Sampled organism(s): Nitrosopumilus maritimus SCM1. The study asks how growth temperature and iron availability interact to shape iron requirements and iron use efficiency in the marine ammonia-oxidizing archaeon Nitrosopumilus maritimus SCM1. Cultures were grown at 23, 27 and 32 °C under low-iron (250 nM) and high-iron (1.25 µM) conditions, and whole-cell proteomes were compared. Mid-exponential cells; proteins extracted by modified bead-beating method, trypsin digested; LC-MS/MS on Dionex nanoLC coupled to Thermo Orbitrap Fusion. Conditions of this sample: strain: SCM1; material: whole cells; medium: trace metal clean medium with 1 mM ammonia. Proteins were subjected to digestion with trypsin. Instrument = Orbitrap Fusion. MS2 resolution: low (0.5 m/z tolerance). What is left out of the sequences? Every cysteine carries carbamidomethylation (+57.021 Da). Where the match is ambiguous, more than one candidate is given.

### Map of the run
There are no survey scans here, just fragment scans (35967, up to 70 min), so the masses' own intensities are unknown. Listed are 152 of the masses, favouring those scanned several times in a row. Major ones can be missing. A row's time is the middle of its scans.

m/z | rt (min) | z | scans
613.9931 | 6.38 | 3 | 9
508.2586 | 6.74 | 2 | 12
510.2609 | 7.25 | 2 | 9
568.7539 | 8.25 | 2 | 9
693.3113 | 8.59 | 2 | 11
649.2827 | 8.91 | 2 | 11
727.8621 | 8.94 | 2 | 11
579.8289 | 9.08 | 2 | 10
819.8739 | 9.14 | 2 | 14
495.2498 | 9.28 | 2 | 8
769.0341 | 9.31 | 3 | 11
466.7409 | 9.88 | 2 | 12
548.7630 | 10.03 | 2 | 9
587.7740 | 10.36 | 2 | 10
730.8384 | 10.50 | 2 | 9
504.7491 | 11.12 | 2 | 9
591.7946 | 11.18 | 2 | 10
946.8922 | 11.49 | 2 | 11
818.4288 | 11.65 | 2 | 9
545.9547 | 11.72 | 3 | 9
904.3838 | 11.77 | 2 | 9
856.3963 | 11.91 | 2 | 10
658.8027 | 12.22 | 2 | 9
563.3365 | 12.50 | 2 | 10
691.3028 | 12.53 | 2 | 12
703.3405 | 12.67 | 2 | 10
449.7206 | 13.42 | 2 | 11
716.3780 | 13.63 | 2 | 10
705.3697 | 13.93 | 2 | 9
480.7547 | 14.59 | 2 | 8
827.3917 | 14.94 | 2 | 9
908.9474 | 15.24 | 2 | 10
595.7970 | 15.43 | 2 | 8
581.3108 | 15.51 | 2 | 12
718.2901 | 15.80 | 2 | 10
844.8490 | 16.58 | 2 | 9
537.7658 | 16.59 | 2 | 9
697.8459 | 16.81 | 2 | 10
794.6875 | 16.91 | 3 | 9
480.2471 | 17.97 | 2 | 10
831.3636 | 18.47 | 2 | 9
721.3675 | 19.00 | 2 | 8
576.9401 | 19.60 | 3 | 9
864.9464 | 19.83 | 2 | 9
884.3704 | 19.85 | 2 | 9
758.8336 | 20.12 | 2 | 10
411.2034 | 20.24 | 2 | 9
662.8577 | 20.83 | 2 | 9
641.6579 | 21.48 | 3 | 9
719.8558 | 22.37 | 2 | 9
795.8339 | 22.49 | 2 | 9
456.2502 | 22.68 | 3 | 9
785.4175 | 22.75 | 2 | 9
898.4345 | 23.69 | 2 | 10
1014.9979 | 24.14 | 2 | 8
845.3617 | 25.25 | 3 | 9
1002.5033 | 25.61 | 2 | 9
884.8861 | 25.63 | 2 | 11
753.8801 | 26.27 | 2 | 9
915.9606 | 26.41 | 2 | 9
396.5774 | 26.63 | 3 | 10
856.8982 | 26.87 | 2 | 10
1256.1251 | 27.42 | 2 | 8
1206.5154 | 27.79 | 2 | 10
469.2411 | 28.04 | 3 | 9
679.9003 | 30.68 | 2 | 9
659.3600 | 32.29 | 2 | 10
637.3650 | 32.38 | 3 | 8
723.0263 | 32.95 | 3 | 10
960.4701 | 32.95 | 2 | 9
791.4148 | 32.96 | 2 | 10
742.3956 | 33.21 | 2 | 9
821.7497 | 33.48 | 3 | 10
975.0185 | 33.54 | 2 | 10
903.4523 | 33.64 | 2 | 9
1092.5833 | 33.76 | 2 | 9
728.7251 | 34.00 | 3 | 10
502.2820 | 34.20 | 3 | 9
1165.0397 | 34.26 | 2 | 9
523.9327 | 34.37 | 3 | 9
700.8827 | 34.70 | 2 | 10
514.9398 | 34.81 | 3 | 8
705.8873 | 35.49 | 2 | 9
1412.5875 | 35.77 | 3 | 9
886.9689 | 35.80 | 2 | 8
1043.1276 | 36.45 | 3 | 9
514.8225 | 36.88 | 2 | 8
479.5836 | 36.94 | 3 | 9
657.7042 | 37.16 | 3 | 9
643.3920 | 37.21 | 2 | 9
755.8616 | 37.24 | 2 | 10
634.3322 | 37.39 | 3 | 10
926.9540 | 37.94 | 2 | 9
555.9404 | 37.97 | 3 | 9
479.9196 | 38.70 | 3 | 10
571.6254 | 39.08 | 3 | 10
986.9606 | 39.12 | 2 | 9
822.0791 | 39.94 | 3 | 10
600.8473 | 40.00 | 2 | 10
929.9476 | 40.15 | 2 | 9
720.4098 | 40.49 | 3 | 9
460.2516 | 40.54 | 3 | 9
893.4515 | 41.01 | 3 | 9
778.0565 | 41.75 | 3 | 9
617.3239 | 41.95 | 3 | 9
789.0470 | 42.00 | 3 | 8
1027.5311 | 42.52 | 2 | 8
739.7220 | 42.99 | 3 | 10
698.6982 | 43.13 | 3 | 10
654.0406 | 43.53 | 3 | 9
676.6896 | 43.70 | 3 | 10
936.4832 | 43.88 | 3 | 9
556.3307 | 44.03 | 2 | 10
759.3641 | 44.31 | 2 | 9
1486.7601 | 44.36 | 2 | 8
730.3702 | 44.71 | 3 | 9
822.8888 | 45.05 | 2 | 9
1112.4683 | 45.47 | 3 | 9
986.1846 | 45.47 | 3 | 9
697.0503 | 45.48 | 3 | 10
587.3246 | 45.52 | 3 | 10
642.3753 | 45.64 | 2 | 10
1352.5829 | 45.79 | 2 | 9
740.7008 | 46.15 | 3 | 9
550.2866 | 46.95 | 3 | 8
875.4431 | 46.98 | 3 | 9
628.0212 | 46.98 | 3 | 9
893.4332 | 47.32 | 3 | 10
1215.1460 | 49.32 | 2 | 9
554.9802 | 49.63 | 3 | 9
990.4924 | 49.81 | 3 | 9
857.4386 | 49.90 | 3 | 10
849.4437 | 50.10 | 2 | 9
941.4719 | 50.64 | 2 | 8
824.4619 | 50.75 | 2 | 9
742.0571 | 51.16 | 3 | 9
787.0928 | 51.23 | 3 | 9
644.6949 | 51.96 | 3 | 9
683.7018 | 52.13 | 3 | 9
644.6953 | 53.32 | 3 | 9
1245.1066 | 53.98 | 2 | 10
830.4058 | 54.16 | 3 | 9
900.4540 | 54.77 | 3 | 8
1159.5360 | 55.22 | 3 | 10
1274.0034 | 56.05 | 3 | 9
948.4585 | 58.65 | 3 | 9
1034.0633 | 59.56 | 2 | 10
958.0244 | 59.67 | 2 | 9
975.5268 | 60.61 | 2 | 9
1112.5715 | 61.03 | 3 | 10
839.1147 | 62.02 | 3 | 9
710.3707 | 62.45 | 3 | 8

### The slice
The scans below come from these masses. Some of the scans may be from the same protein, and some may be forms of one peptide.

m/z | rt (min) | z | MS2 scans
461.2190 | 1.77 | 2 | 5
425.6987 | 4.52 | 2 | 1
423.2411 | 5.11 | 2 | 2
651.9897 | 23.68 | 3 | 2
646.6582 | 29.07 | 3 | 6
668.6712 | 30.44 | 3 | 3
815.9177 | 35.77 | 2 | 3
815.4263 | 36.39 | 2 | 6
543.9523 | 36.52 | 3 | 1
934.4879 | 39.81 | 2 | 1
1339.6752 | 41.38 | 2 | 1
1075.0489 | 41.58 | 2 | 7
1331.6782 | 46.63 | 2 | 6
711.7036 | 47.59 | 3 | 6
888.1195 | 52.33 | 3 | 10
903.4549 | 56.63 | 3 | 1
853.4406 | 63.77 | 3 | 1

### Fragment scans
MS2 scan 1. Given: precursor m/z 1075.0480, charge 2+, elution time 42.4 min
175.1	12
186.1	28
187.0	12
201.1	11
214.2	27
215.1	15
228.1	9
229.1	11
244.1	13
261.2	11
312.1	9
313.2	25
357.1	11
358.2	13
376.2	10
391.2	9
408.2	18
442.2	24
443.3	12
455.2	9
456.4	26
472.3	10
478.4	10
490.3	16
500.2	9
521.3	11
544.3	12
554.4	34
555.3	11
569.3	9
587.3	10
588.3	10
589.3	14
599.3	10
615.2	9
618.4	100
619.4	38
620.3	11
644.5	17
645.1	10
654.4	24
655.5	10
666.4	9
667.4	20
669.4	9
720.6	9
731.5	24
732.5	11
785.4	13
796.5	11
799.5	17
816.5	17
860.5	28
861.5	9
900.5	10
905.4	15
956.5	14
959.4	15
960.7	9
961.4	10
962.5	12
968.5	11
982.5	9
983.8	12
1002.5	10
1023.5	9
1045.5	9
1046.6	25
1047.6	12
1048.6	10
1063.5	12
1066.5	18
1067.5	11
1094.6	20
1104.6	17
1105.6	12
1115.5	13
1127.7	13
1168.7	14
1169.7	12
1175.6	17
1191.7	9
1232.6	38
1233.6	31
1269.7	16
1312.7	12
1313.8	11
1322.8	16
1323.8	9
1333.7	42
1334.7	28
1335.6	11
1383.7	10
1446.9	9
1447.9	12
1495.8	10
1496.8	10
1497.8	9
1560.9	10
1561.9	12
Top candidate: NVVEFNLTGESVELPIM(ox)GGK
How sure: 99%
Protein: Copper-containing nitrite reductase (Nmar_1667, A9A1P8)
Annotation:
m/z 618.4: y6
m/z 1333.7: y13
m/z 619.4: y6 M+1
m/z 1232.6: y12
m/z 1233.6: y12 M+1
m/z 1334.7: y13 M+1
m/z 860.5: y8
m/z 214.2: b2
m/z 1046.6: y10
m/z 313.2: b3
m/z 442.2: b4
m/z 731.5: y7
m/z 667.4: y13^2+
m/z 408.2: y4
m/z 816.5: b7
m/z 1175.6: y11
m/z 799.5: b7-NH3
m/z 956.5: b9-H2O
m/z 589.3: b5
m/z 1047.6: y10 M+1
m/z 261.2: y3
m/z 521.3: y5
m/z 732.5: y7 M+1
m/z 968.5: y18^2+
m/z 900.5: b8-NH3
m/z 588.3: y11^2+
m/z 1560.9: y15
m/z 861.5: y8 M+1
m/z 1446.9: y14
m/z 391.2: y4-NH3

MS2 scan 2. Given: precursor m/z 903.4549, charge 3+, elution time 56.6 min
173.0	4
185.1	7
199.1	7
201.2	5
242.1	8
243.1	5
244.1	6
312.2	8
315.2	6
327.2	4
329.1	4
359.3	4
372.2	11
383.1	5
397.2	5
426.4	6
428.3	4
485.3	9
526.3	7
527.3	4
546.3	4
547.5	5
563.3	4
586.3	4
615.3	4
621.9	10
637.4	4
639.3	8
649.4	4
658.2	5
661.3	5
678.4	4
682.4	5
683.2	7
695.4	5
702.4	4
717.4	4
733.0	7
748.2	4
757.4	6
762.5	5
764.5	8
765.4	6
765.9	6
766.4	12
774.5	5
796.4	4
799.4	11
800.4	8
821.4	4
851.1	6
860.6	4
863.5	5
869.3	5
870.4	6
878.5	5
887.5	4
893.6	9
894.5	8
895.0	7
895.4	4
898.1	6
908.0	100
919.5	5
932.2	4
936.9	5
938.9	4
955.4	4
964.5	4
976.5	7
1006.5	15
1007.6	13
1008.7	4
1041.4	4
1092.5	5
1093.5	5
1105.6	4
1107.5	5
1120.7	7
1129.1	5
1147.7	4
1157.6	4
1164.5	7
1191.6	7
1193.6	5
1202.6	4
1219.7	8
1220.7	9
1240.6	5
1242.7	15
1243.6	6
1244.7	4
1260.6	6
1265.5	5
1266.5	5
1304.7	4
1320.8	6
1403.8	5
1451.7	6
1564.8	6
Top candidate: LSNLYGFSFM(ox)EPSVLESLSTLETK
How sure: 85%
Protein: Histidine--tRNA ligase (Nmar_0236, A9A304)
Annotation:
m/z 1219.7: y11
m/z 1120.7: y10
m/z 315.2: b3
m/z 201.2: b2
m/z 878.5: y8
m/z 1403.8: y13
m/z 678.4: y6
m/z 359.3: y3-H2O
m/z 428.3: b4

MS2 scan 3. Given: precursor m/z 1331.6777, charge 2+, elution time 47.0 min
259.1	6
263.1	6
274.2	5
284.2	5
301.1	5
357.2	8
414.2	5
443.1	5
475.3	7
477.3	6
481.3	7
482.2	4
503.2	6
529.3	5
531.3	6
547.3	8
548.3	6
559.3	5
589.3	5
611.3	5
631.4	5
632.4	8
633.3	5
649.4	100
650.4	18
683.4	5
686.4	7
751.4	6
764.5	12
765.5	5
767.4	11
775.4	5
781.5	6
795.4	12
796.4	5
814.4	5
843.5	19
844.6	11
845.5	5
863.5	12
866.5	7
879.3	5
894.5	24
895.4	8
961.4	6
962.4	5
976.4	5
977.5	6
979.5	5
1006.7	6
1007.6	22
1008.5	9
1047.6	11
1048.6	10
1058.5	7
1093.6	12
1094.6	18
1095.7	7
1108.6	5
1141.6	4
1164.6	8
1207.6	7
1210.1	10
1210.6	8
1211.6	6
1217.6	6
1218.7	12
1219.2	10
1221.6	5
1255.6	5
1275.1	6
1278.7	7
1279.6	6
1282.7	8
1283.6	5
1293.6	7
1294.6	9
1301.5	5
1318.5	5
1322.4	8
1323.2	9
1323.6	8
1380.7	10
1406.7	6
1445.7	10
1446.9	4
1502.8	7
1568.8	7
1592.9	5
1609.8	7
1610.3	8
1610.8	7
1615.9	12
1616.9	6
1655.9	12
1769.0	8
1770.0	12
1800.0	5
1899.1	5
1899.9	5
Top candidate: LIGMDQHVLSGMYGIAIVDPANGYK
How sure: 99%
Protein: Copper-containing nitrite reductase (Nmar_1667, A9A1P8)
Annotation:
m/z 649.4: y6
m/z 894.5: b8
m/z 1007.6: b9
m/z 650.4: y6 M+1
m/z 1094.6: b10
m/z 1655.9: y16
m/z 1615.9: b15
m/z 1218.7: y23^2+
m/z 863.5: y8
m/z 795.4: b7
m/z 764.5: y7
m/z 767.4: a7
m/z 1047.6: y10
m/z 1380.7: y13
m/z 1445.7: b13
m/z 1008.5: b9 M+1
m/z 895.4: b8 M+1
m/z 1282.7: b12
m/z 632.4: y6-NH3
m/z 1769.0: y17
m/z 1502.8: b14
m/z 481.3: y4
m/z 1568.8: y15
m/z 866.5: a8
m/z 1095.7: b10 M+1
m/z 1217.6: y12
m/z 1616.9: b15 M+1
m/z 976.4: y9
m/z 1800.0: b17
m/z 284.2: b3
m/z 1283.6: b12 M+1
m/z 979.5: a9
m/z 765.5: y7 M+1
m/z 1899.1: b18
m/z 796.4: b7 M+1
m/z 631.4: y6-H2O
m/z 1446.9: b13 M+1

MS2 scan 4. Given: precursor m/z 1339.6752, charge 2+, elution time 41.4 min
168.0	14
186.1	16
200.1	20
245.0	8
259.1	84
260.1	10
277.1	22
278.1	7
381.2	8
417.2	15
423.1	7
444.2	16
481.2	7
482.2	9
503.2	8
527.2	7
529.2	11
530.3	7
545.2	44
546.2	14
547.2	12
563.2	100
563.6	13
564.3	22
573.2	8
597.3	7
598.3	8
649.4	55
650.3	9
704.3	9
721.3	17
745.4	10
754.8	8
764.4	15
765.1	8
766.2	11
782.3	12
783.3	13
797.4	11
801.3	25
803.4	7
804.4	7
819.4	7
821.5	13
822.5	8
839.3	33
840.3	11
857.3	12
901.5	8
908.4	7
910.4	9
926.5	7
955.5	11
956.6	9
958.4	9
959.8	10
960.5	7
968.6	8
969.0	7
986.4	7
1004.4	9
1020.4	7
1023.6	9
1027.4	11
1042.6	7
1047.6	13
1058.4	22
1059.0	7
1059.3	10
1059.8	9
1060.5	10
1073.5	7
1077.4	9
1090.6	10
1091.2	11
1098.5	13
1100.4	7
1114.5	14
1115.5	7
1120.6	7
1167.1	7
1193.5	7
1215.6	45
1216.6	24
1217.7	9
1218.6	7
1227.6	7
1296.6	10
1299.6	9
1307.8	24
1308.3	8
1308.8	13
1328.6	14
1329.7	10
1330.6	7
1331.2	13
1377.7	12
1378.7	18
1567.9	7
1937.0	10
Relative to scan 3, the neutral mass is about 15.99 Da heavier. The peaks in common include scan 3's y4, y6, y7 and y10. Shifted by that mass: that scan's b8 to 910.4, b9 to 1023.6.
Top candidate: LIGM(ox)DQHVLSGMYGIAIVDPANGYK
How sure: 90%
Protein: Copper-containing nitrite reductase (Nmar_1667, A9A1P8)
Annotation:
m/z 649.4: y6
m/z 764.4: y7
m/z 783.3: a7
m/z 1047.6: y10
m/z 650.3: y6 M+1
m/z 910.4: b8
m/z 1023.6: b9
m/z 958.4: y9-H2O or b18^2+
m/z 819.4: y16-H2O^2+
m/z 481.2: y4

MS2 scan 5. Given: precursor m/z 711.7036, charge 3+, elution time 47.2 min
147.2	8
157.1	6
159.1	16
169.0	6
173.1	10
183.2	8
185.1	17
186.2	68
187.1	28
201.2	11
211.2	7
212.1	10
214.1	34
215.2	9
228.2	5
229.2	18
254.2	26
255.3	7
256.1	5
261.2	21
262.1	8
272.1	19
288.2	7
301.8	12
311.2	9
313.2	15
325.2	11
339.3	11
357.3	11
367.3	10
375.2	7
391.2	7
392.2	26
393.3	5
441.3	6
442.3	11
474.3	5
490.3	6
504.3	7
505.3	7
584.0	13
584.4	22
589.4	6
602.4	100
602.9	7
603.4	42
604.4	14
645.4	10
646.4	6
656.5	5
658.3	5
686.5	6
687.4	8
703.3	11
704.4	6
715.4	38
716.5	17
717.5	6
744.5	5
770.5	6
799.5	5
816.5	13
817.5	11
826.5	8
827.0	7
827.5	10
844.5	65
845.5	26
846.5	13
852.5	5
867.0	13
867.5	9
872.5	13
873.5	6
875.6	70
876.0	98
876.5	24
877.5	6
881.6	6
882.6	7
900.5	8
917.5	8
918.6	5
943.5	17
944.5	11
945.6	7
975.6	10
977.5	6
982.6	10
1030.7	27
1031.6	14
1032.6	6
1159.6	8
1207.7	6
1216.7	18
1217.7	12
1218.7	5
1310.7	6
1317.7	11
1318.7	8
Against scan 1, this peptide measures about 15.99 Da lighter. Recurring here: that scan's b2, b3, b4, b5, b7 and y3. Shifted by that mass: scan 1's y4 to 392.2, y5 to 505.3, y6 to 602.4, y7 to 715.4, y8 to 844.5.
Top candidate: NVVEFNLTGESVELPIMGGK
How sure: 99%
Protein: Copper-containing nitrite reductase (Nmar_1667, A9A1P8)
Annotation:
m/z 602.4: y6
m/z 186.2: a2 or y2-H2O
m/z 844.5: y8
m/z 715.4: y7
m/z 214.1: b2
m/z 1030.7: y10
m/z 845.5: y8 M+1
m/z 392.2: y4
m/z 584.4: y6-H2O
m/z 261.2: y3
m/z 1216.7: y12
m/z 716.5: y7 M+1
m/z 943.5: y9
m/z 313.2: b3
m/z 1031.6: y10 M+1
m/z 816.5: b7
m/z 1217.7: y12 M+1
m/z 301.8: y6^2+
m/z 442.3: b4
m/z 703.3: b6
m/z 1317.7: y13
m/z 944.5: y9 M+1
m/z 645.4: b12^2+
m/z 1318.7: y13 M+1
m/z 826.5: y8-H2O
m/z 900.5: b8-NH3
m/z 917.5: b8
m/z 1159.6: y11
m/z 147.2: y1
m/z 505.3: y5
m/z 375.2: y4-NH3
m/z 589.4: b5
m/z 704.4: b6 M+1
m/z 393.3: y4 M+1
m/z 799.5: b7-NH3
m/z 918.6: b8 M+1

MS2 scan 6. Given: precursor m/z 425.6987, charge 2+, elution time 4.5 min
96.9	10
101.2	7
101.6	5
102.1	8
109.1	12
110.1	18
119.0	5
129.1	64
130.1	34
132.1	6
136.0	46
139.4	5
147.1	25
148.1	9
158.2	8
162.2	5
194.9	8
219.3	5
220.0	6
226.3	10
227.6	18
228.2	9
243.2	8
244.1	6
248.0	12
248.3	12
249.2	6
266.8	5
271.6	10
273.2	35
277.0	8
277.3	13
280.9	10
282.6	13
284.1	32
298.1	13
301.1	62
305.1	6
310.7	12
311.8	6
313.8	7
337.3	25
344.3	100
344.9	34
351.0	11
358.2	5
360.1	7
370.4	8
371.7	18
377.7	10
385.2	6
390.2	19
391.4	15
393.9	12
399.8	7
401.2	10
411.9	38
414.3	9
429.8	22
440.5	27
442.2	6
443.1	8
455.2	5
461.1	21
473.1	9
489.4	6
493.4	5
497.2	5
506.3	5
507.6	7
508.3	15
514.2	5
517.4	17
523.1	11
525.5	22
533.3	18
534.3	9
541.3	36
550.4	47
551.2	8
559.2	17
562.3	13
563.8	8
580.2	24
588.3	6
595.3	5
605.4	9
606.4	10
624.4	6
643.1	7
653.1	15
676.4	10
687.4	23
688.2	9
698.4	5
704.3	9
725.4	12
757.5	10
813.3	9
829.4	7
Top candidate: YHCSGVK
How sure: 99%
Protein: Copper-containing nitrite reductase (Nmar_1667, A9A1P8)
Annotation:
m/z 344.3: y6^2+
m/z 129.1: y1-H2O
m/z 301.1: b2
m/z 550.4: y5
m/z 273.2: a2
m/z 147.1: y1
m/z 687.4: y6
m/z 461.1: b3
m/z 390.2: y4
m/z 110.1: Imm-H
m/z 533.3: y5-NH3
m/z 704.3: b6
m/z 605.4: b5
m/z 688.2: y6 M+1
m/z 228.2: y2-H2O
m/z 551.2: y5 M+1
m/z 443.1: b3-H2O

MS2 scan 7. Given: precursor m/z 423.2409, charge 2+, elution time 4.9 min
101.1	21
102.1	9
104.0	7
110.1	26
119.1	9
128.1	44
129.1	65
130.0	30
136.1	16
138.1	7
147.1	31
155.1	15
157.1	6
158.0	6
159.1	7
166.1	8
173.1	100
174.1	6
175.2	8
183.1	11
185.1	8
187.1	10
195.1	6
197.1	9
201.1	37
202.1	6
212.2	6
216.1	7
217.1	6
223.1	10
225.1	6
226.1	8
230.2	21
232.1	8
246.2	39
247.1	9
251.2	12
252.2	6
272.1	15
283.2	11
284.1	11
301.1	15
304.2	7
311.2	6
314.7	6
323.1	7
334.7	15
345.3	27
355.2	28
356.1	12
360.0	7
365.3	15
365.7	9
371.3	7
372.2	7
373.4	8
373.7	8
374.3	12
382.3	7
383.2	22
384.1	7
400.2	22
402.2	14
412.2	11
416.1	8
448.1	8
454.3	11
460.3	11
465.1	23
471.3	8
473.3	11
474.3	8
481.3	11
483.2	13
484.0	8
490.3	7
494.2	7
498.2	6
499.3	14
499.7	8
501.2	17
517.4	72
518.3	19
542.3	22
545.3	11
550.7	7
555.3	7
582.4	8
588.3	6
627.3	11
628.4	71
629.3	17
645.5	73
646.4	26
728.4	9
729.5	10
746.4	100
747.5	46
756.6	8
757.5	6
Top candidate: VTQGDVVK
How sure: 99%
Protein: Copper-containing nitrite reductase (Nmar_1667, A9A1P8)
Annotation:
m/z 173.1: a2
m/z 746.4: y7
m/z 645.5: y6
m/z 517.4: y5
m/z 129.1: y1-H2O
m/z 747.5: y7 M+1
m/z 246.2: y2
m/z 201.1: b2
m/z 147.1: y1
m/z 345.3: y3
m/z 646.4: y6 M+1
m/z 518.3: y5 M+1
m/z 501.2: b5
m/z 301.1: a3
m/z 499.3: y5-H2O
m/z 183.1: b2-H2O
m/z 460.3: y4
m/z 728.4: y7-H2O
m/z 582.4: b6-H2O
m/z 373.7: y7^2+
m/z 311.2: b3-H2O

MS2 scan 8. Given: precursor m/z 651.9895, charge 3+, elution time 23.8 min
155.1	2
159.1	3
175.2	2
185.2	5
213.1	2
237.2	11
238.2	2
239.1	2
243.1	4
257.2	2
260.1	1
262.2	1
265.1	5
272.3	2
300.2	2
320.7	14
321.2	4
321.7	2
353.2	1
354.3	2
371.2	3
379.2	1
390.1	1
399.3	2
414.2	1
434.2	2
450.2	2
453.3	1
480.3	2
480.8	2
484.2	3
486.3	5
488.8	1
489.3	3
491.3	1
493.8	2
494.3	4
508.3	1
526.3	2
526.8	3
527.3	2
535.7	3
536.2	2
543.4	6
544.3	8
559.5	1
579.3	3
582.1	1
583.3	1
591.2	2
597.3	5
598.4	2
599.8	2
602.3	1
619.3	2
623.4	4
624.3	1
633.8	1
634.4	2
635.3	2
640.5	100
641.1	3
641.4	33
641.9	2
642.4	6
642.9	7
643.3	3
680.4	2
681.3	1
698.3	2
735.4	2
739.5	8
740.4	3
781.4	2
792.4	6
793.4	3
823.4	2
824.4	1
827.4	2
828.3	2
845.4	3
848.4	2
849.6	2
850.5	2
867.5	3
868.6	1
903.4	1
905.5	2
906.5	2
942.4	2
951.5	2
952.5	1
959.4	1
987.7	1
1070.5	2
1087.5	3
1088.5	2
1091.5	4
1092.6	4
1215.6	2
Top candidate: TYNAM(ox)TFNQQVPGPTLR
How sure: 99%
Protein: Copper-containing nitrite reductase (Nmar_1667, A9A1P8)
Annotation:
m/z 640.5: y6
m/z 320.7: y6^2+
m/z 237.2: a2
m/z 739.5: y7
m/z 544.3: b9^2+
m/z 543.4: y5
m/z 486.3: y4
m/z 265.1: b2
m/z 597.3: b5
m/z 623.4: y6-NH3
m/z 1092.6: y10-NH3
m/z 867.5: y8
m/z 1087.5: b9
m/z 579.3: b5-H2O
m/z 845.4: b7
m/z 371.2: y3-H2O
m/z 740.4: y7 M+1
m/z 272.3: y5^2+
m/z 450.2: b4
m/z 480.3: b8^2+
m/z 698.3: b6
m/z 598.4: b5 M+1
m/z 1088.5: b9 M+1
m/z 868.6: y8 M+1
m/z 624.3: y6-NH3 M+1

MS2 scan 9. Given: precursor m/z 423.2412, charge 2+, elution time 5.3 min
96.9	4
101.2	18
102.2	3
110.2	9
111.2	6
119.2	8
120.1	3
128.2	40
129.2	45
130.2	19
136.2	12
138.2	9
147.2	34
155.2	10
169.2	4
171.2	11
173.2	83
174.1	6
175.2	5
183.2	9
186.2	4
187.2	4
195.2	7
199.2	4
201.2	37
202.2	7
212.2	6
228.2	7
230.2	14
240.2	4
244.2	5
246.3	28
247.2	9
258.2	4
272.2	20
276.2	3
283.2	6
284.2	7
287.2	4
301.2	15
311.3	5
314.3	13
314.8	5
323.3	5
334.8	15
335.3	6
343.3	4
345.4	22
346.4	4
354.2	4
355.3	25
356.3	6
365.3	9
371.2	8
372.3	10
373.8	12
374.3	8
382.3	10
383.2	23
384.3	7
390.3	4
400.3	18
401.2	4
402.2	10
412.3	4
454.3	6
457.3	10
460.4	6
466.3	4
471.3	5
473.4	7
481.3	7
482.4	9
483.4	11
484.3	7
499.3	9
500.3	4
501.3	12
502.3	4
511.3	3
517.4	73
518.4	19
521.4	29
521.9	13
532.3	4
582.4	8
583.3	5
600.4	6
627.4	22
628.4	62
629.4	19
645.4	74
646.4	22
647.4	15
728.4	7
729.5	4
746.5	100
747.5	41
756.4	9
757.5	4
The same precursor as scan 7 and at about the same time. The peaks in common include scan 7's y1, y2, y3, y4, y5, y6, y7 and y7^2+.
Top candidate: VTQGDVVK
How sure: 99%
Protein: Copper-containing nitrite reductase (Nmar_1667, A9A1P8)
Annotation:
m/z 746.5: y7
m/z 173.2: a2
m/z 645.4: y6
m/z 517.4: y5
m/z 628.4: y6-NH3
m/z 129.2: y1-H2O
m/z 747.5: y7 M+1
m/z 201.2: b2
m/z 147.2: y1
m/z 246.3: y2
m/z 646.4: y6 M+1
m/z 345.4: y3
m/z 627.4: y6-H2O
m/z 518.4: y5 M+1
m/z 629.4: y6-NH3 M+1
m/z 301.2: a3
m/z 501.3: b5
m/z 373.8: y7^2+
m/z 483.4: b5-H2O
m/z 183.2: b2-H2O
m/z 499.3: y5-H2O
m/z 582.4: b6-H2O
m/z 228.2: y2-H2O
m/z 728.4: y7-H2O
m/z 473.4: a5
m/z 460.4: y4
m/z 600.4: b6
m/z 311.3: b3-H2O
m/z 502.3: b5 M+1

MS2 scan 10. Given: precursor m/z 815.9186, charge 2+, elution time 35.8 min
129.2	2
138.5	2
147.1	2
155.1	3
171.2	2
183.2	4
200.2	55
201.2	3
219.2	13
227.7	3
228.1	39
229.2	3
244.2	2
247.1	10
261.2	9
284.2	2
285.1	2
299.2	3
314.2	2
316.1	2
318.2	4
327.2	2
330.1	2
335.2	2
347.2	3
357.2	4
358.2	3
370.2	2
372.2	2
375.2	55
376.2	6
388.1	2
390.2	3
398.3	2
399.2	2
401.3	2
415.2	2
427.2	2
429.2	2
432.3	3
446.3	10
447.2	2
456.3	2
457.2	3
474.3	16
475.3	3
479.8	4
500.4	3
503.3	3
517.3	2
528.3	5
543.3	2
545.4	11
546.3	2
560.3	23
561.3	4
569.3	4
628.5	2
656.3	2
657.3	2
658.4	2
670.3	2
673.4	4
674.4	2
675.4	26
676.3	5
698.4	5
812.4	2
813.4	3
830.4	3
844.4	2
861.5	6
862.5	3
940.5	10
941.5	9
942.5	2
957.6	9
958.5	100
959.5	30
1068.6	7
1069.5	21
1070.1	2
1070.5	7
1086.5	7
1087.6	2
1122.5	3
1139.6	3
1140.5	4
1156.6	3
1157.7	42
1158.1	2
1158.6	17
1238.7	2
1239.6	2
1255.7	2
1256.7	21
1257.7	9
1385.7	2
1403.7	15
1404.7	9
Top candidate: NIFVAQPWN(deam)GLENK
How sure: 95%
Protein: Copper-containing nitrite reductase (Nmar_1667, A9A1P8)
Annotation:
m/z 958.5: y8
m/z 200.2: a2
m/z 375.2: b3
m/z 1157.7: y10
m/z 228.1: b2
m/z 959.5: y8 M+1
m/z 675.4: y6
m/z 560.3: y5
m/z 1069.5: y9-NH3
m/z 1256.7: y11
m/z 474.3: b4
m/z 1403.7: y12
m/z 545.4: b5
m/z 940.5: y8-H2O
m/z 446.3: a4
m/z 1404.7: y12 M+1
m/z 1257.7: y11 M+1
m/z 261.2: y2
m/z 1068.6: y9-H2O
m/z 1086.5: y9
m/z 861.5: y7
m/z 376.2: b3 M+1
m/z 676.3: y6 M+1
m/z 528.3: b5-NH3
m/z 561.3: y5 M+1
m/z 1140.5: y10-NH3
m/z 673.4: b6
m/z 479.8: y8^2+
m/z 357.2: b3-H2O
m/z 503.3: y4
m/z 390.2: y3
m/z 1139.6: y10-H2O
m/z 475.3: b4 M+1
m/z 862.5: y7 M+1
m/z 347.2: a3
m/z 546.3: b5 M+1
m/z 1087.6: y9 M+1
m/z 658.4: y6-NH3
m/z 129.2: y1-H2O
m/z 657.3: y6-H2O
m/z 543.3: y5-NH3
m/z 1238.7: y11-H2O
m/z 456.3: b4-H2O
m/z 656.3: b6-NH3
m/z 1385.7: y12-H2O

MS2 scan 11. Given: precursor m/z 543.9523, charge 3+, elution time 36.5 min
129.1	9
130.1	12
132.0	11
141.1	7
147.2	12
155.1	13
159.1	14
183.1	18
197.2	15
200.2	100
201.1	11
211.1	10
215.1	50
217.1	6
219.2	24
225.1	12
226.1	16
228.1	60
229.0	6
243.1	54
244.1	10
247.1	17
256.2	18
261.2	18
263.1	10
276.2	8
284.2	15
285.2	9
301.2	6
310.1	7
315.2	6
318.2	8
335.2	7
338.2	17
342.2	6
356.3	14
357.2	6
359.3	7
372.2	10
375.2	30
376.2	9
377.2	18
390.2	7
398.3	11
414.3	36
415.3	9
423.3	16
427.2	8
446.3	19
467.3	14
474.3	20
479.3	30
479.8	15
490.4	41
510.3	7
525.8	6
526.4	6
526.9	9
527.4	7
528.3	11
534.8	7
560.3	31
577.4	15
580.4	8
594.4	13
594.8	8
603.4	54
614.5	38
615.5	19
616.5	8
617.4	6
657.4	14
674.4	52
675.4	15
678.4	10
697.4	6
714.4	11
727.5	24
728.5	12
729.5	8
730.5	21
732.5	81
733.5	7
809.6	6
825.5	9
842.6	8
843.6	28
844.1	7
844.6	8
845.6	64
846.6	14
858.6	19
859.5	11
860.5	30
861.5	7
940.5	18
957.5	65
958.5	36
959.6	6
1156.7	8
Against scan 10, this peptide measures about 0.99 Da lighter. Shared peaks include that scan's b2, b3, b4, y2, y3 and y5.
Top candidate: NIFVAQPWNGLENK
How sure: 99%
Protein: Copper-containing nitrite reductase (Nmar_1667, A9A1P8)
Annotation:
m/z 200.2: a2
m/z 957.5: y8
m/z 228.1: b2
m/z 243.1: y2-H2O
m/z 674.4: y6
m/z 958.5: y8 M+1
m/z 560.3: y5
m/z 860.5: y7
m/z 375.2: b3
m/z 474.3: b4
m/z 446.3: a4
m/z 261.2: y2
m/z 940.5: y8-NH3
m/z 675.4: y6 M+1
m/z 159.1: Imm-W
m/z 657.4: y6-NH3
m/z 147.2: y1
m/z 528.3: b5-NH3
m/z 372.2: y3-H2O
m/z 211.1: b2-NH3
m/z 129.1: y1-H2O
m/z 376.2: b3 M+1
m/z 526.9: b9-H2O^2+
m/z 1156.7: y10
m/z 861.5: y7 M+1
m/z 390.2: y3

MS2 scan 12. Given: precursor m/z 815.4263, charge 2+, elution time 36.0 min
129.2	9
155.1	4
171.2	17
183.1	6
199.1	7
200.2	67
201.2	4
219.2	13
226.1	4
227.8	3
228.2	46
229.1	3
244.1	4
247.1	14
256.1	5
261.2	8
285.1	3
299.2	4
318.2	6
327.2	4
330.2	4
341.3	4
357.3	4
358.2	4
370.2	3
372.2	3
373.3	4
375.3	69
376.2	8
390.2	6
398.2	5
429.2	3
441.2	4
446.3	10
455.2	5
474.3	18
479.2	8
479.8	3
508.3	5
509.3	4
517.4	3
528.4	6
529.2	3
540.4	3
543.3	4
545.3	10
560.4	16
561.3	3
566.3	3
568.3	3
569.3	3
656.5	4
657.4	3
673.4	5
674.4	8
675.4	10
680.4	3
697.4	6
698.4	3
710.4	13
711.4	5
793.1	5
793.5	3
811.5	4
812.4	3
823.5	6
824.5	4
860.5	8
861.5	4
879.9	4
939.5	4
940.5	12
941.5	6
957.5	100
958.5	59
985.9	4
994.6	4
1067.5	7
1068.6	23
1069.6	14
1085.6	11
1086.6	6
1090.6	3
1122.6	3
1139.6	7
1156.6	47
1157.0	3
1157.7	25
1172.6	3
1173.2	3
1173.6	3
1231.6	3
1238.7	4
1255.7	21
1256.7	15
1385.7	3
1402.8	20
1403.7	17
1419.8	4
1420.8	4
The same neutral mass as scan 11, at another charge. Shared peaks include that scan's b4, y2, y3, y5, y6, y7, y8 and y10.
Top candidate: NIFVAQPWNGLENK
How sure: 99%
Protein: Copper-containing nitrite reductase (Nmar_1667, A9A1P8)
Annotation:
m/z 957.5: y8
m/z 375.3: b3
m/z 200.2: a2
m/z 958.5: y8 M+1
m/z 1156.6: y10
m/z 228.2: b2
m/z 1068.6: y9-NH3
m/z 1255.7: y11
m/z 1402.8: y12
m/z 474.3: b4
m/z 1403.7: y12 M+1
m/z 560.4: y5
m/z 1256.7: y11 M+1
m/z 1069.6: y9-NH3 M+1
m/z 940.5: y8-NH3
m/z 1085.6: y9
m/z 446.3: a4
m/z 545.3: b5
m/z 129.2: y1-H2O
m/z 261.2: y2
m/z 860.5: y7
m/z 674.4: y6
m/z 376.2: b3 M+1
m/z 1139.6: y10-NH3
m/z 1067.5: y9-H2O
m/z 528.4: b5-NH3
m/z 941.5: y8-NH3 M+1
m/z 1086.6: y9 M+1
m/z 390.2: y3
m/z 673.4: b6
m/z 1238.7: y11-NH3
m/z 861.5: y7 M+1
m/z 373.3: y3-NH3
m/z 358.2: b3-NH3
m/z 357.3: b3-H2O
m/z 517.4: a5
m/z 561.3: y5 M+1
m/z 372.2: y3-H2O

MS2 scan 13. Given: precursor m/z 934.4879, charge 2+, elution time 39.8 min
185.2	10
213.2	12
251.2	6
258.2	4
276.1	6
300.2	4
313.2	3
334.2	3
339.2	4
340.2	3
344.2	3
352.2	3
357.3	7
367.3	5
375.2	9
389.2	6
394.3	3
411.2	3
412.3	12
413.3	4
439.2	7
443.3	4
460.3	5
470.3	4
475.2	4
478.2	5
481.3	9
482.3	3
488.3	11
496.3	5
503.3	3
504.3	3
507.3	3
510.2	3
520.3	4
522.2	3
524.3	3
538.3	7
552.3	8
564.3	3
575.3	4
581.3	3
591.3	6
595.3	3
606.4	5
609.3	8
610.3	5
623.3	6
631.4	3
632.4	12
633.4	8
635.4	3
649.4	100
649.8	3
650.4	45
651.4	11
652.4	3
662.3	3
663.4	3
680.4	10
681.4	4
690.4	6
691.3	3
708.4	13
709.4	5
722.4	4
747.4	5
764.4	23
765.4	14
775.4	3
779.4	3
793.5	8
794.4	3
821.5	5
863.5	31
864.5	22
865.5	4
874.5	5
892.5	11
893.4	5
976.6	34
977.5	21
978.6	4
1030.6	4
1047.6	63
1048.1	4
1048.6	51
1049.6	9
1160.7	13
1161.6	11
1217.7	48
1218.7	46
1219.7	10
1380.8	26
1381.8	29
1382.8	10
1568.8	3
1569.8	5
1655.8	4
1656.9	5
Relative to scan 3, the neutral mass is about 794.38 Da lighter. Recurring here: scan 3's y7, y8, y9, y10, y12, y13, y15 and y16. Shifted by that mass: that scan's b9 to 213.2 (b2 here), b10 to 300.2 (b3 here), b12 to 488.3 (b5 here), b13 to 651.4 (b6 here), b14 to 708.4 (b7 here).
Top candidate: VLSGMYGIAIVDPANGYK
How sure: 99%
Protein: Copper-containing nitrite reductase (Nmar_1667, A9A1P8)
Annotation:
m/z 649.4: y6
m/z 1047.6: y10
m/z 1217.7: y12
m/z 1218.7: y12 M+1
m/z 976.6: y9
m/z 863.5: y8
m/z 1380.8: y13
m/z 764.4: y7
m/z 864.5: y8 M+1
m/z 977.5: y9 M+1
m/z 765.4: y7 M+1
m/z 1160.7: y11
m/z 708.4: b7
m/z 213.2: b2
m/z 632.4: y6-NH3
m/z 651.4: b6
m/z 1161.6: y11 M+1
m/z 892.5: b9
m/z 488.3: b5
m/z 1219.7: b12
m/z 185.2: a2
m/z 680.4: a7
m/z 481.3: y4
m/z 609.3: y12^2+
m/z 552.3: y5
m/z 793.5: a8
m/z 357.3: b4
m/z 690.4: b7-H2O
m/z 623.3: a6
m/z 367.3: y3
m/z 821.5: b8
m/z 460.3: a5
m/z 709.4: b7 M+1
m/z 874.5: b9-H2O
m/z 893.4: b9 M+1
m/z 470.3: b5-H2O
m/z 339.2: b4-H2O
m/z 1655.8: y16
m/z 300.2: b3
m/z 1030.6: y10-NH3
m/z 691.3: b7-H2O M+1
m/z 652.4: b6 M+1
m/z 631.4: y6-H2O
m/z 482.3: y4 M+1
m/z 524.3: y10^2+
m/z 1568.8: y15

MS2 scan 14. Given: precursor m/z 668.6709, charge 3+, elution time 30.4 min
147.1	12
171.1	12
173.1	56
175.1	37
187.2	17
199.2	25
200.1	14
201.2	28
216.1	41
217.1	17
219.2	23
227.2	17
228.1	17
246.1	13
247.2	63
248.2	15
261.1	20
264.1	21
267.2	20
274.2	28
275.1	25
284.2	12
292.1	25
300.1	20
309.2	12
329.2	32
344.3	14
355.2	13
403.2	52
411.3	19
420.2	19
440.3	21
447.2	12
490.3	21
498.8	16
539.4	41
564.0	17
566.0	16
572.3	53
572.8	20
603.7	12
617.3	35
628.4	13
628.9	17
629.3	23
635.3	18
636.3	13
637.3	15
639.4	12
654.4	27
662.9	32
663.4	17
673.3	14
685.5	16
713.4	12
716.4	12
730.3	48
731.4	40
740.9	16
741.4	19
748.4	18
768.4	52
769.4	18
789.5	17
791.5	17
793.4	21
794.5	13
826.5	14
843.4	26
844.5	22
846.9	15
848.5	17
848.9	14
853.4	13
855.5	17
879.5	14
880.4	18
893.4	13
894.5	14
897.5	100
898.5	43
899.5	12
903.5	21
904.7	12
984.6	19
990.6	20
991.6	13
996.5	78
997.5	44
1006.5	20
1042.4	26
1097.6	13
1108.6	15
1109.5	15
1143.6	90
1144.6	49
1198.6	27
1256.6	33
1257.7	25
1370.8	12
Top candidate: QYQSQLLFVENDQHVR
How sure: 99%
Protein: Copper-containing nitrite reductase (Nmar_1667, A9A1P8)
Annotation:
m/z 897.5: y7
m/z 1143.6: y9
m/z 996.5: y8
m/z 572.3: y9^2+
m/z 768.4: y6
m/z 403.2: b3-NH3
m/z 1144.6: y9 M+1
m/z 730.3: b6-H2O
m/z 997.5: y8 M+1
m/z 898.5: y7 M+1
m/z 539.4: y4
m/z 175.1: y1
m/z 617.3: b5-H2O
m/z 1256.6: y10
m/z 662.9: p-H2O^3+
m/z 274.2: y2
m/z 654.4: y5
m/z 843.4: b7-H2O
m/z 292.1: b2
m/z 1257.7: y10 M+1
m/z 264.1: a2
m/z 793.4: y13^2+
m/z 411.3: y3
m/z 420.2: b3
m/z 635.3: b5
m/z 769.4: y6 M+1
m/z 748.4: b6
m/z 880.4: y7-NH3
m/z 628.9: y10^2+
m/z 498.8: y8^2+
m/z 685.5: y11^2+
m/z 637.3: y5-NH3

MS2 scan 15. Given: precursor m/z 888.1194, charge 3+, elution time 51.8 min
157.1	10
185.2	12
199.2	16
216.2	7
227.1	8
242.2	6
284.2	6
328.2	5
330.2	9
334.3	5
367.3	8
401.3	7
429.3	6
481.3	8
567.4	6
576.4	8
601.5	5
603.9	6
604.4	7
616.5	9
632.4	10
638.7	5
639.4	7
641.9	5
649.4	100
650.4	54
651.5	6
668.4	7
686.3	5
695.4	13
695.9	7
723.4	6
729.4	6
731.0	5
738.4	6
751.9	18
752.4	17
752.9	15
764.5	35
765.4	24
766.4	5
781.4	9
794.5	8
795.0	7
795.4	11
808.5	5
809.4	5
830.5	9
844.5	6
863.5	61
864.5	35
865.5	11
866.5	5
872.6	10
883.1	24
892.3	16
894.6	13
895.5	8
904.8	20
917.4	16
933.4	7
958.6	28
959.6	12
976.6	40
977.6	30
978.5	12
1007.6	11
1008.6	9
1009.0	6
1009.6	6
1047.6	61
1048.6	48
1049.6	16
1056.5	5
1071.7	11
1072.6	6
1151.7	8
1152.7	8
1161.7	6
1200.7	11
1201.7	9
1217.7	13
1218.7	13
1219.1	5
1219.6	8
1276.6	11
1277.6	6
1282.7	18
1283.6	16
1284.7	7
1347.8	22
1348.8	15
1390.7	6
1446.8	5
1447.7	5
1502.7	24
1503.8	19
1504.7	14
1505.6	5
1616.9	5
Same neutral mass as scan 3, at another charge, but 5 min later. The peaks in common include that scan's b14, y4, y6, y7, y8, y9, y10 and y12.
Top candidate: LIGMDQHVLSGMYGIAIVDPANGYK
How sure: 99%
Protein: Copper-containing nitrite reductase (Nmar_1667, A9A1P8)
Annotation:
m/z 649.4: y6
m/z 863.5: y8
m/z 1047.6: y10
m/z 650.4: y6 M+1
m/z 1048.6: y10 M+1
m/z 976.6: y9
m/z 864.5: y8 M+1
m/z 764.5: y7
m/z 977.6: y9 M+1
m/z 958.6: y9-H2O
m/z 1502.7: b14
m/z 1503.8: b14 M+1
m/z 751.9: b14^2+
m/z 1282.7: b12
m/z 1283.6: b12 M+1
m/z 199.2: a2
m/z 1217.7: y12
m/z 894.6: b8
m/z 959.6: y9-H2O M+1
m/z 1007.6: b9 or b19^2+
m/z 795.4: b7
m/z 1200.7: y12-NH3
m/z 632.4: y6-NH3
m/z 1201.7: y12-NH3 M+1
m/z 895.5: b8 M+1
m/z 367.3: y3
m/z 481.3: y4
m/z 227.1: b2
m/z 576.4: b11^2+
m/z 1151.7: b11
m/z 284.2: b3
m/z 723.4: b13^2+
m/z 641.9: b12^2+
m/z 808.5: b15^2+

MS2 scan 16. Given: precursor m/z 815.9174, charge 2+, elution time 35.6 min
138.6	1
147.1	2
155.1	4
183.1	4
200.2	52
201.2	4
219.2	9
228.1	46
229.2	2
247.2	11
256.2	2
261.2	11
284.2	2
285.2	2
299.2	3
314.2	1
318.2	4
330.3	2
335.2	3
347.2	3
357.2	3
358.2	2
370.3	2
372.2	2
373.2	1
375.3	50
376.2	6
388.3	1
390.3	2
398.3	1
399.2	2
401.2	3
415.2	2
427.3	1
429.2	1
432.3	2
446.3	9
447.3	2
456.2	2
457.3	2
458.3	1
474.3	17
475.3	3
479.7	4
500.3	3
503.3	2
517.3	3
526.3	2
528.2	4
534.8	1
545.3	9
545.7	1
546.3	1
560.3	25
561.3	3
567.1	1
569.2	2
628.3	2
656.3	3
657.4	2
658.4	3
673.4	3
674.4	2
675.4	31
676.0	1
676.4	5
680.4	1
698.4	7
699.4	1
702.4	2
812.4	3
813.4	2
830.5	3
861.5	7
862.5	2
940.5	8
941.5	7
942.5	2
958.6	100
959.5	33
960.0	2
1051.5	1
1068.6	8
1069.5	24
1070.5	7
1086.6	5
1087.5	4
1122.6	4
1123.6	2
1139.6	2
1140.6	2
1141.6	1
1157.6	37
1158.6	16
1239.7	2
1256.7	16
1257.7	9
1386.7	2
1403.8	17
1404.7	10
The same precursor as scan 10 and at about the same time. The peaks in common include scan 10's y6, y7, y8, y8^2+, y9, y10, y11 and y12.
Top candidate: NIFVAQPWN(deam)GLENK
How sure: 98%
Protein: Copper-containing nitrite reductase (Nmar_1667, A9A1P8)
Annotation:
m/z 958.6: y8
m/z 200.2: a2
m/z 375.3: b3
m/z 228.1: b2
m/z 1157.6: y10
m/z 959.5: y8 M+1
m/z 675.4: y6
m/z 560.3: y5
m/z 1069.5: y9-NH3
m/z 1403.8: y12
m/z 474.3: b4
m/z 1256.7: y11
m/z 1158.6: y10 M+1
m/z 261.2: y2
m/z 1404.7: y12 M+1
m/z 545.3: b5
m/z 1257.7: y11 M+1
m/z 446.3: a4
m/z 1068.6: y9-H2O
m/z 940.5: y8-H2O
m/z 1070.5: y9-NH3 M+1
m/z 861.5: y7
m/z 376.2: b3 M+1
m/z 1086.6: y9
m/z 528.2: b5-NH3
m/z 1087.5: y9 M+1
m/z 479.7: y8^2+
m/z 347.2: a3
m/z 561.3: y5 M+1
m/z 673.4: b6
m/z 357.2: b3-H2O
m/z 517.3: a5
m/z 656.3: b6-NH3
m/z 475.3: b4 M+1
m/z 658.4: y6-NH3
m/z 390.3: y3
m/z 1139.6: y10-H2O
m/z 372.2: y3-H2O
m/z 862.5: y7 M+1
m/z 1239.7: y11-NH3
m/z 503.3: y4
m/z 457.3: b4-NH3
m/z 674.4: b6 M+1

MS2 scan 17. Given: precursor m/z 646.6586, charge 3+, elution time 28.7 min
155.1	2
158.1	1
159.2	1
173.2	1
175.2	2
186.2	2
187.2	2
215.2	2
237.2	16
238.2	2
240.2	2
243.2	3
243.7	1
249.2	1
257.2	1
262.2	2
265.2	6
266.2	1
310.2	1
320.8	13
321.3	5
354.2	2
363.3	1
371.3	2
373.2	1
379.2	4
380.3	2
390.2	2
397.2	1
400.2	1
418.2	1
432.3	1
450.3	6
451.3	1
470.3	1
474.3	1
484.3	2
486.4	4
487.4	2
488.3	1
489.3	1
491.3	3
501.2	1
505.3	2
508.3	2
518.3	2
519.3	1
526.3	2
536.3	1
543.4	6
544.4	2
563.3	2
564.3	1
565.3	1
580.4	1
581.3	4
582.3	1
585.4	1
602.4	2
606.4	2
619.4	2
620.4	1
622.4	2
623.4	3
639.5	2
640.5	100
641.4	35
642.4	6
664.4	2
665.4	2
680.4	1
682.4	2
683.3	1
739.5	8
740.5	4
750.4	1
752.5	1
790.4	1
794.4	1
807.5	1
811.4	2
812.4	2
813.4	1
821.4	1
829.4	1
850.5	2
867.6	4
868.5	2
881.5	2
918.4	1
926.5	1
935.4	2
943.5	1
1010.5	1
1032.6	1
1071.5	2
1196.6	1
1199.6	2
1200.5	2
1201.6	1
Relative to scan 8, the neutral mass is about 15.99 Da lighter. Shared peaks include scan 8's b2, b4, y4, y5, y6, y6^2+, y7 and y8. Shifted by that mass: that scan's b5 to 581.3, b6 to 682.4.
Top candidate: TYNAMTFNQQVPGPTLR
How sure: 99%
Protein: Copper-containing nitrite reductase (Nmar_1667, A9A1P8)
Annotation:
m/z 640.5: y6
m/z 641.4: y6 M+1
m/z 237.2: a2
m/z 320.8: y6^2+
m/z 739.5: y7
m/z 543.4: y5
m/z 450.3: b4
m/z 265.2: b2
m/z 740.5: y7 M+1
m/z 867.6: y8
m/z 379.2: b3
m/z 486.4: y4
m/z 581.3: b5
m/z 623.4: y6-NH3
m/z 682.4: b6
m/z 371.3: y3-H2O
m/z 175.2: y1
m/z 664.4: b6-H2O
m/z 544.4: y5 M+1
m/z 868.5: y8 M+1
m/z 582.3: b5 M+1
m/z 451.3: b4 M+1
m/z 683.3: b6 M+1

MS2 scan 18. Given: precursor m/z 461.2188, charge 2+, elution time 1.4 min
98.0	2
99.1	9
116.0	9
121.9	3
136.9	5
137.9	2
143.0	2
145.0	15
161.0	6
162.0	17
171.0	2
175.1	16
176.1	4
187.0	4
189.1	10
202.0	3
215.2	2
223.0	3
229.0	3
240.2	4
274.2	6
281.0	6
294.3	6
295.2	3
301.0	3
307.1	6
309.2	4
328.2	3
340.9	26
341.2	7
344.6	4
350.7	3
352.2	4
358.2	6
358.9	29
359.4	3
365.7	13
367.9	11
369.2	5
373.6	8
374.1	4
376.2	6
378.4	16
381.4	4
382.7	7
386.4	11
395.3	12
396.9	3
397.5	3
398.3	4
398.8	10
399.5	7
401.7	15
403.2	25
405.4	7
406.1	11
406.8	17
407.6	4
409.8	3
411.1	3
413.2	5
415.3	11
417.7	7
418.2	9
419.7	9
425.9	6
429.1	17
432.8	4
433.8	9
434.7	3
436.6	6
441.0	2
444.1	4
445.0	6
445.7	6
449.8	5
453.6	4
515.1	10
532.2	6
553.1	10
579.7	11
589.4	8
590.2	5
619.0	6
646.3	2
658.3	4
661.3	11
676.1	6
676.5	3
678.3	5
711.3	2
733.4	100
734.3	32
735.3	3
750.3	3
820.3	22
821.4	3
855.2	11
Top candidate: TSGSGELDR
How sure: 99%
Protein: Copper-containing nitrite reductase (Nmar_1667, A9A1P8)
Annotation:
m/z 733.4: y7
m/z 734.3: y7 M+1
m/z 403.2: y3
m/z 820.3: y8
m/z 175.1: y1
m/z 189.1: b2
m/z 589.4: y5
m/z 532.2: y4
m/z 821.4: y8 M+1

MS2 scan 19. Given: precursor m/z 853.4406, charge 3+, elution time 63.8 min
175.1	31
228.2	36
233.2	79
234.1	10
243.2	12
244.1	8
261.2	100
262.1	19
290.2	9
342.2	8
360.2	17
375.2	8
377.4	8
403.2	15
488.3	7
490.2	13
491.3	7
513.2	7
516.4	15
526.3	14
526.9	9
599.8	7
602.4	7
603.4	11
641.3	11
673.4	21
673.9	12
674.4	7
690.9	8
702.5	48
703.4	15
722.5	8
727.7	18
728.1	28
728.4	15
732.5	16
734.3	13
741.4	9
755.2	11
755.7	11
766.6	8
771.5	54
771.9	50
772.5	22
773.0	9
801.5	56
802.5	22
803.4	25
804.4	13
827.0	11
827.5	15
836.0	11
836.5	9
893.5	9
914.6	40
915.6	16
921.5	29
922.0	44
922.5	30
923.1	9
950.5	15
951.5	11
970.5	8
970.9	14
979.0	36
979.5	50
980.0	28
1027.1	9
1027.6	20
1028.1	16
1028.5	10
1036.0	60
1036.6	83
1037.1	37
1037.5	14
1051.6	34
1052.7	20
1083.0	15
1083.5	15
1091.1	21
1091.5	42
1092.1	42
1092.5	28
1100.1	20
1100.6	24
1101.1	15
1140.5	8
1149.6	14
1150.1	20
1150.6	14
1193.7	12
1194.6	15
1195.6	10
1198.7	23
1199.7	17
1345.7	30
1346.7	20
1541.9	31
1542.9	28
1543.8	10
Top candidate: LFVQNNGN(deam)EPVFFHIVGEILDR
How sure: 50%
Runners-up: LFVQNN(deam)GNEPVFFHIVGEILDR [40%]
The fragments leave the site open.
Protein: Copper-containing nitrite reductase (Nmar_1667, A9A1P8)
Annotation (best match):
m/z 261.2: b2
m/z 233.2: a2
m/z 1036.0: y18^2+
m/z 801.5: y7
m/z 771.5: y13^2+
m/z 702.5: y6
m/z 922.0: y16^2+
m/z 914.6: y8
m/z 979.0: y17^2+
m/z 1051.6: y9
m/z 1541.9: y13
m/z 175.1: y1
m/z 1345.7: y11
m/z 1542.9: y13 M+1
m/z 1198.7: y10
m/z 802.5: y7 M+1
m/z 673.4: y11^2+
m/z 1346.7: y11 M+1
m/z 1052.7: y9 M+1
m/z 1100.1: y19^2+
m/z 1199.7: y10 M+1
m/z 360.2: b3
m/z 915.6: y8 M+1
m/z 403.2: y3
m/z 703.4: y6 M+1
m/z 516.4: y4
m/z 1149.6: y20^2+
m/z 526.3: y9^2+
m/z 243.2: b2-H2O
m/z 836.0: y14^2+
m/z 290.2: y2
m/z 893.5: y15^2+
m/z 342.2: b3-H2O
m/z 602.4: b5
m/z 599.8: y10^2+
m/z 488.3: b4

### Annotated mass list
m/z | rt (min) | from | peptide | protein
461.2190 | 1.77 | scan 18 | TSGSGELDR | Copper-containing nitrite reductase (A9A1P8)
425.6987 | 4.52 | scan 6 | YHCSGVK | Copper-containing nitrite reductase (A9A1P8)
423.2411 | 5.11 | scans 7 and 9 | VTQGDVVK | Copper-containing nitrite reductase (A9A1P8)
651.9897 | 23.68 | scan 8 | TYNAM(ox)TFNQQVPGPTLR | Copper-containing nitrite reductase (A9A1P8)
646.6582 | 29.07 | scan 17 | TYNAMTFNQQVPGPTLR | Copper-containing nitrite reductase (A9A1P8)
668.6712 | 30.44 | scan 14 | QYQSQLLFVENDQHVR | Copper-containing nitrite reductase (A9A1P8)
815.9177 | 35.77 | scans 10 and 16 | NIFVAQPWN(deam)GLENK | Copper-containing nitrite reductase (A9A1P8)
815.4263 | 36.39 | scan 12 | NIFVAQPWNGLENK | Copper-containing nitrite reductase (A9A1P8)
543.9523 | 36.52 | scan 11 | NIFVAQPWNGLENK | Copper-containing nitrite reductase (A9A1P8)
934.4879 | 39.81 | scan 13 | VLSGMYGIAIVDPANGYK | Copper-containing nitrite reductase (A9A1P8)
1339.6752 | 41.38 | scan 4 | LIGM(ox)DQHVLSGMYGIAIVDPANGYK | Copper-containing nitrite reductase (A9A1P8)
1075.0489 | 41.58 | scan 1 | NVVEFNLTGESVELPIM(ox)GGK | Copper-containing nitrite reductase (A9A1P8)
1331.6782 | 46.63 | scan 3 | LIGMDQHVLSGMYGIAIVDPANGYK | Copper-containing nitrite reductase (A9A1P8)
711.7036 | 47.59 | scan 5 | NVVEFNLTGESVELPIMGGK | Copper-containing nitrite reductase (A9A1P8)
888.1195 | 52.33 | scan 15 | LIGMDQHVLSGMYGIAIVDPANGYK | Copper-containing nitrite reductase (A9A1P8)
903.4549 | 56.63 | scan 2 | LSNLYGFSFM(ox)EPSVLESLSTLETK | Histidine--tRNA ligase (A9A304)
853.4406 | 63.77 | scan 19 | LFVQNNGN(deam)EPVFFHIVGEILDR (site uncertain) | Copper-containing nitrite reductase (A9A1P8)

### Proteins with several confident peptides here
- Scans 1, 3, 4, 5, 6, 7, 8, 9, 10, 11, 12, 13, 14, 15, 16, 17, 18 and 19: 10 peptides of Copper-containing nitrite reductase (Nmar_1667, A9A1P8). These scans cover residues 77-121, 171-202, 209-217 and 281-332 of its 470 residues.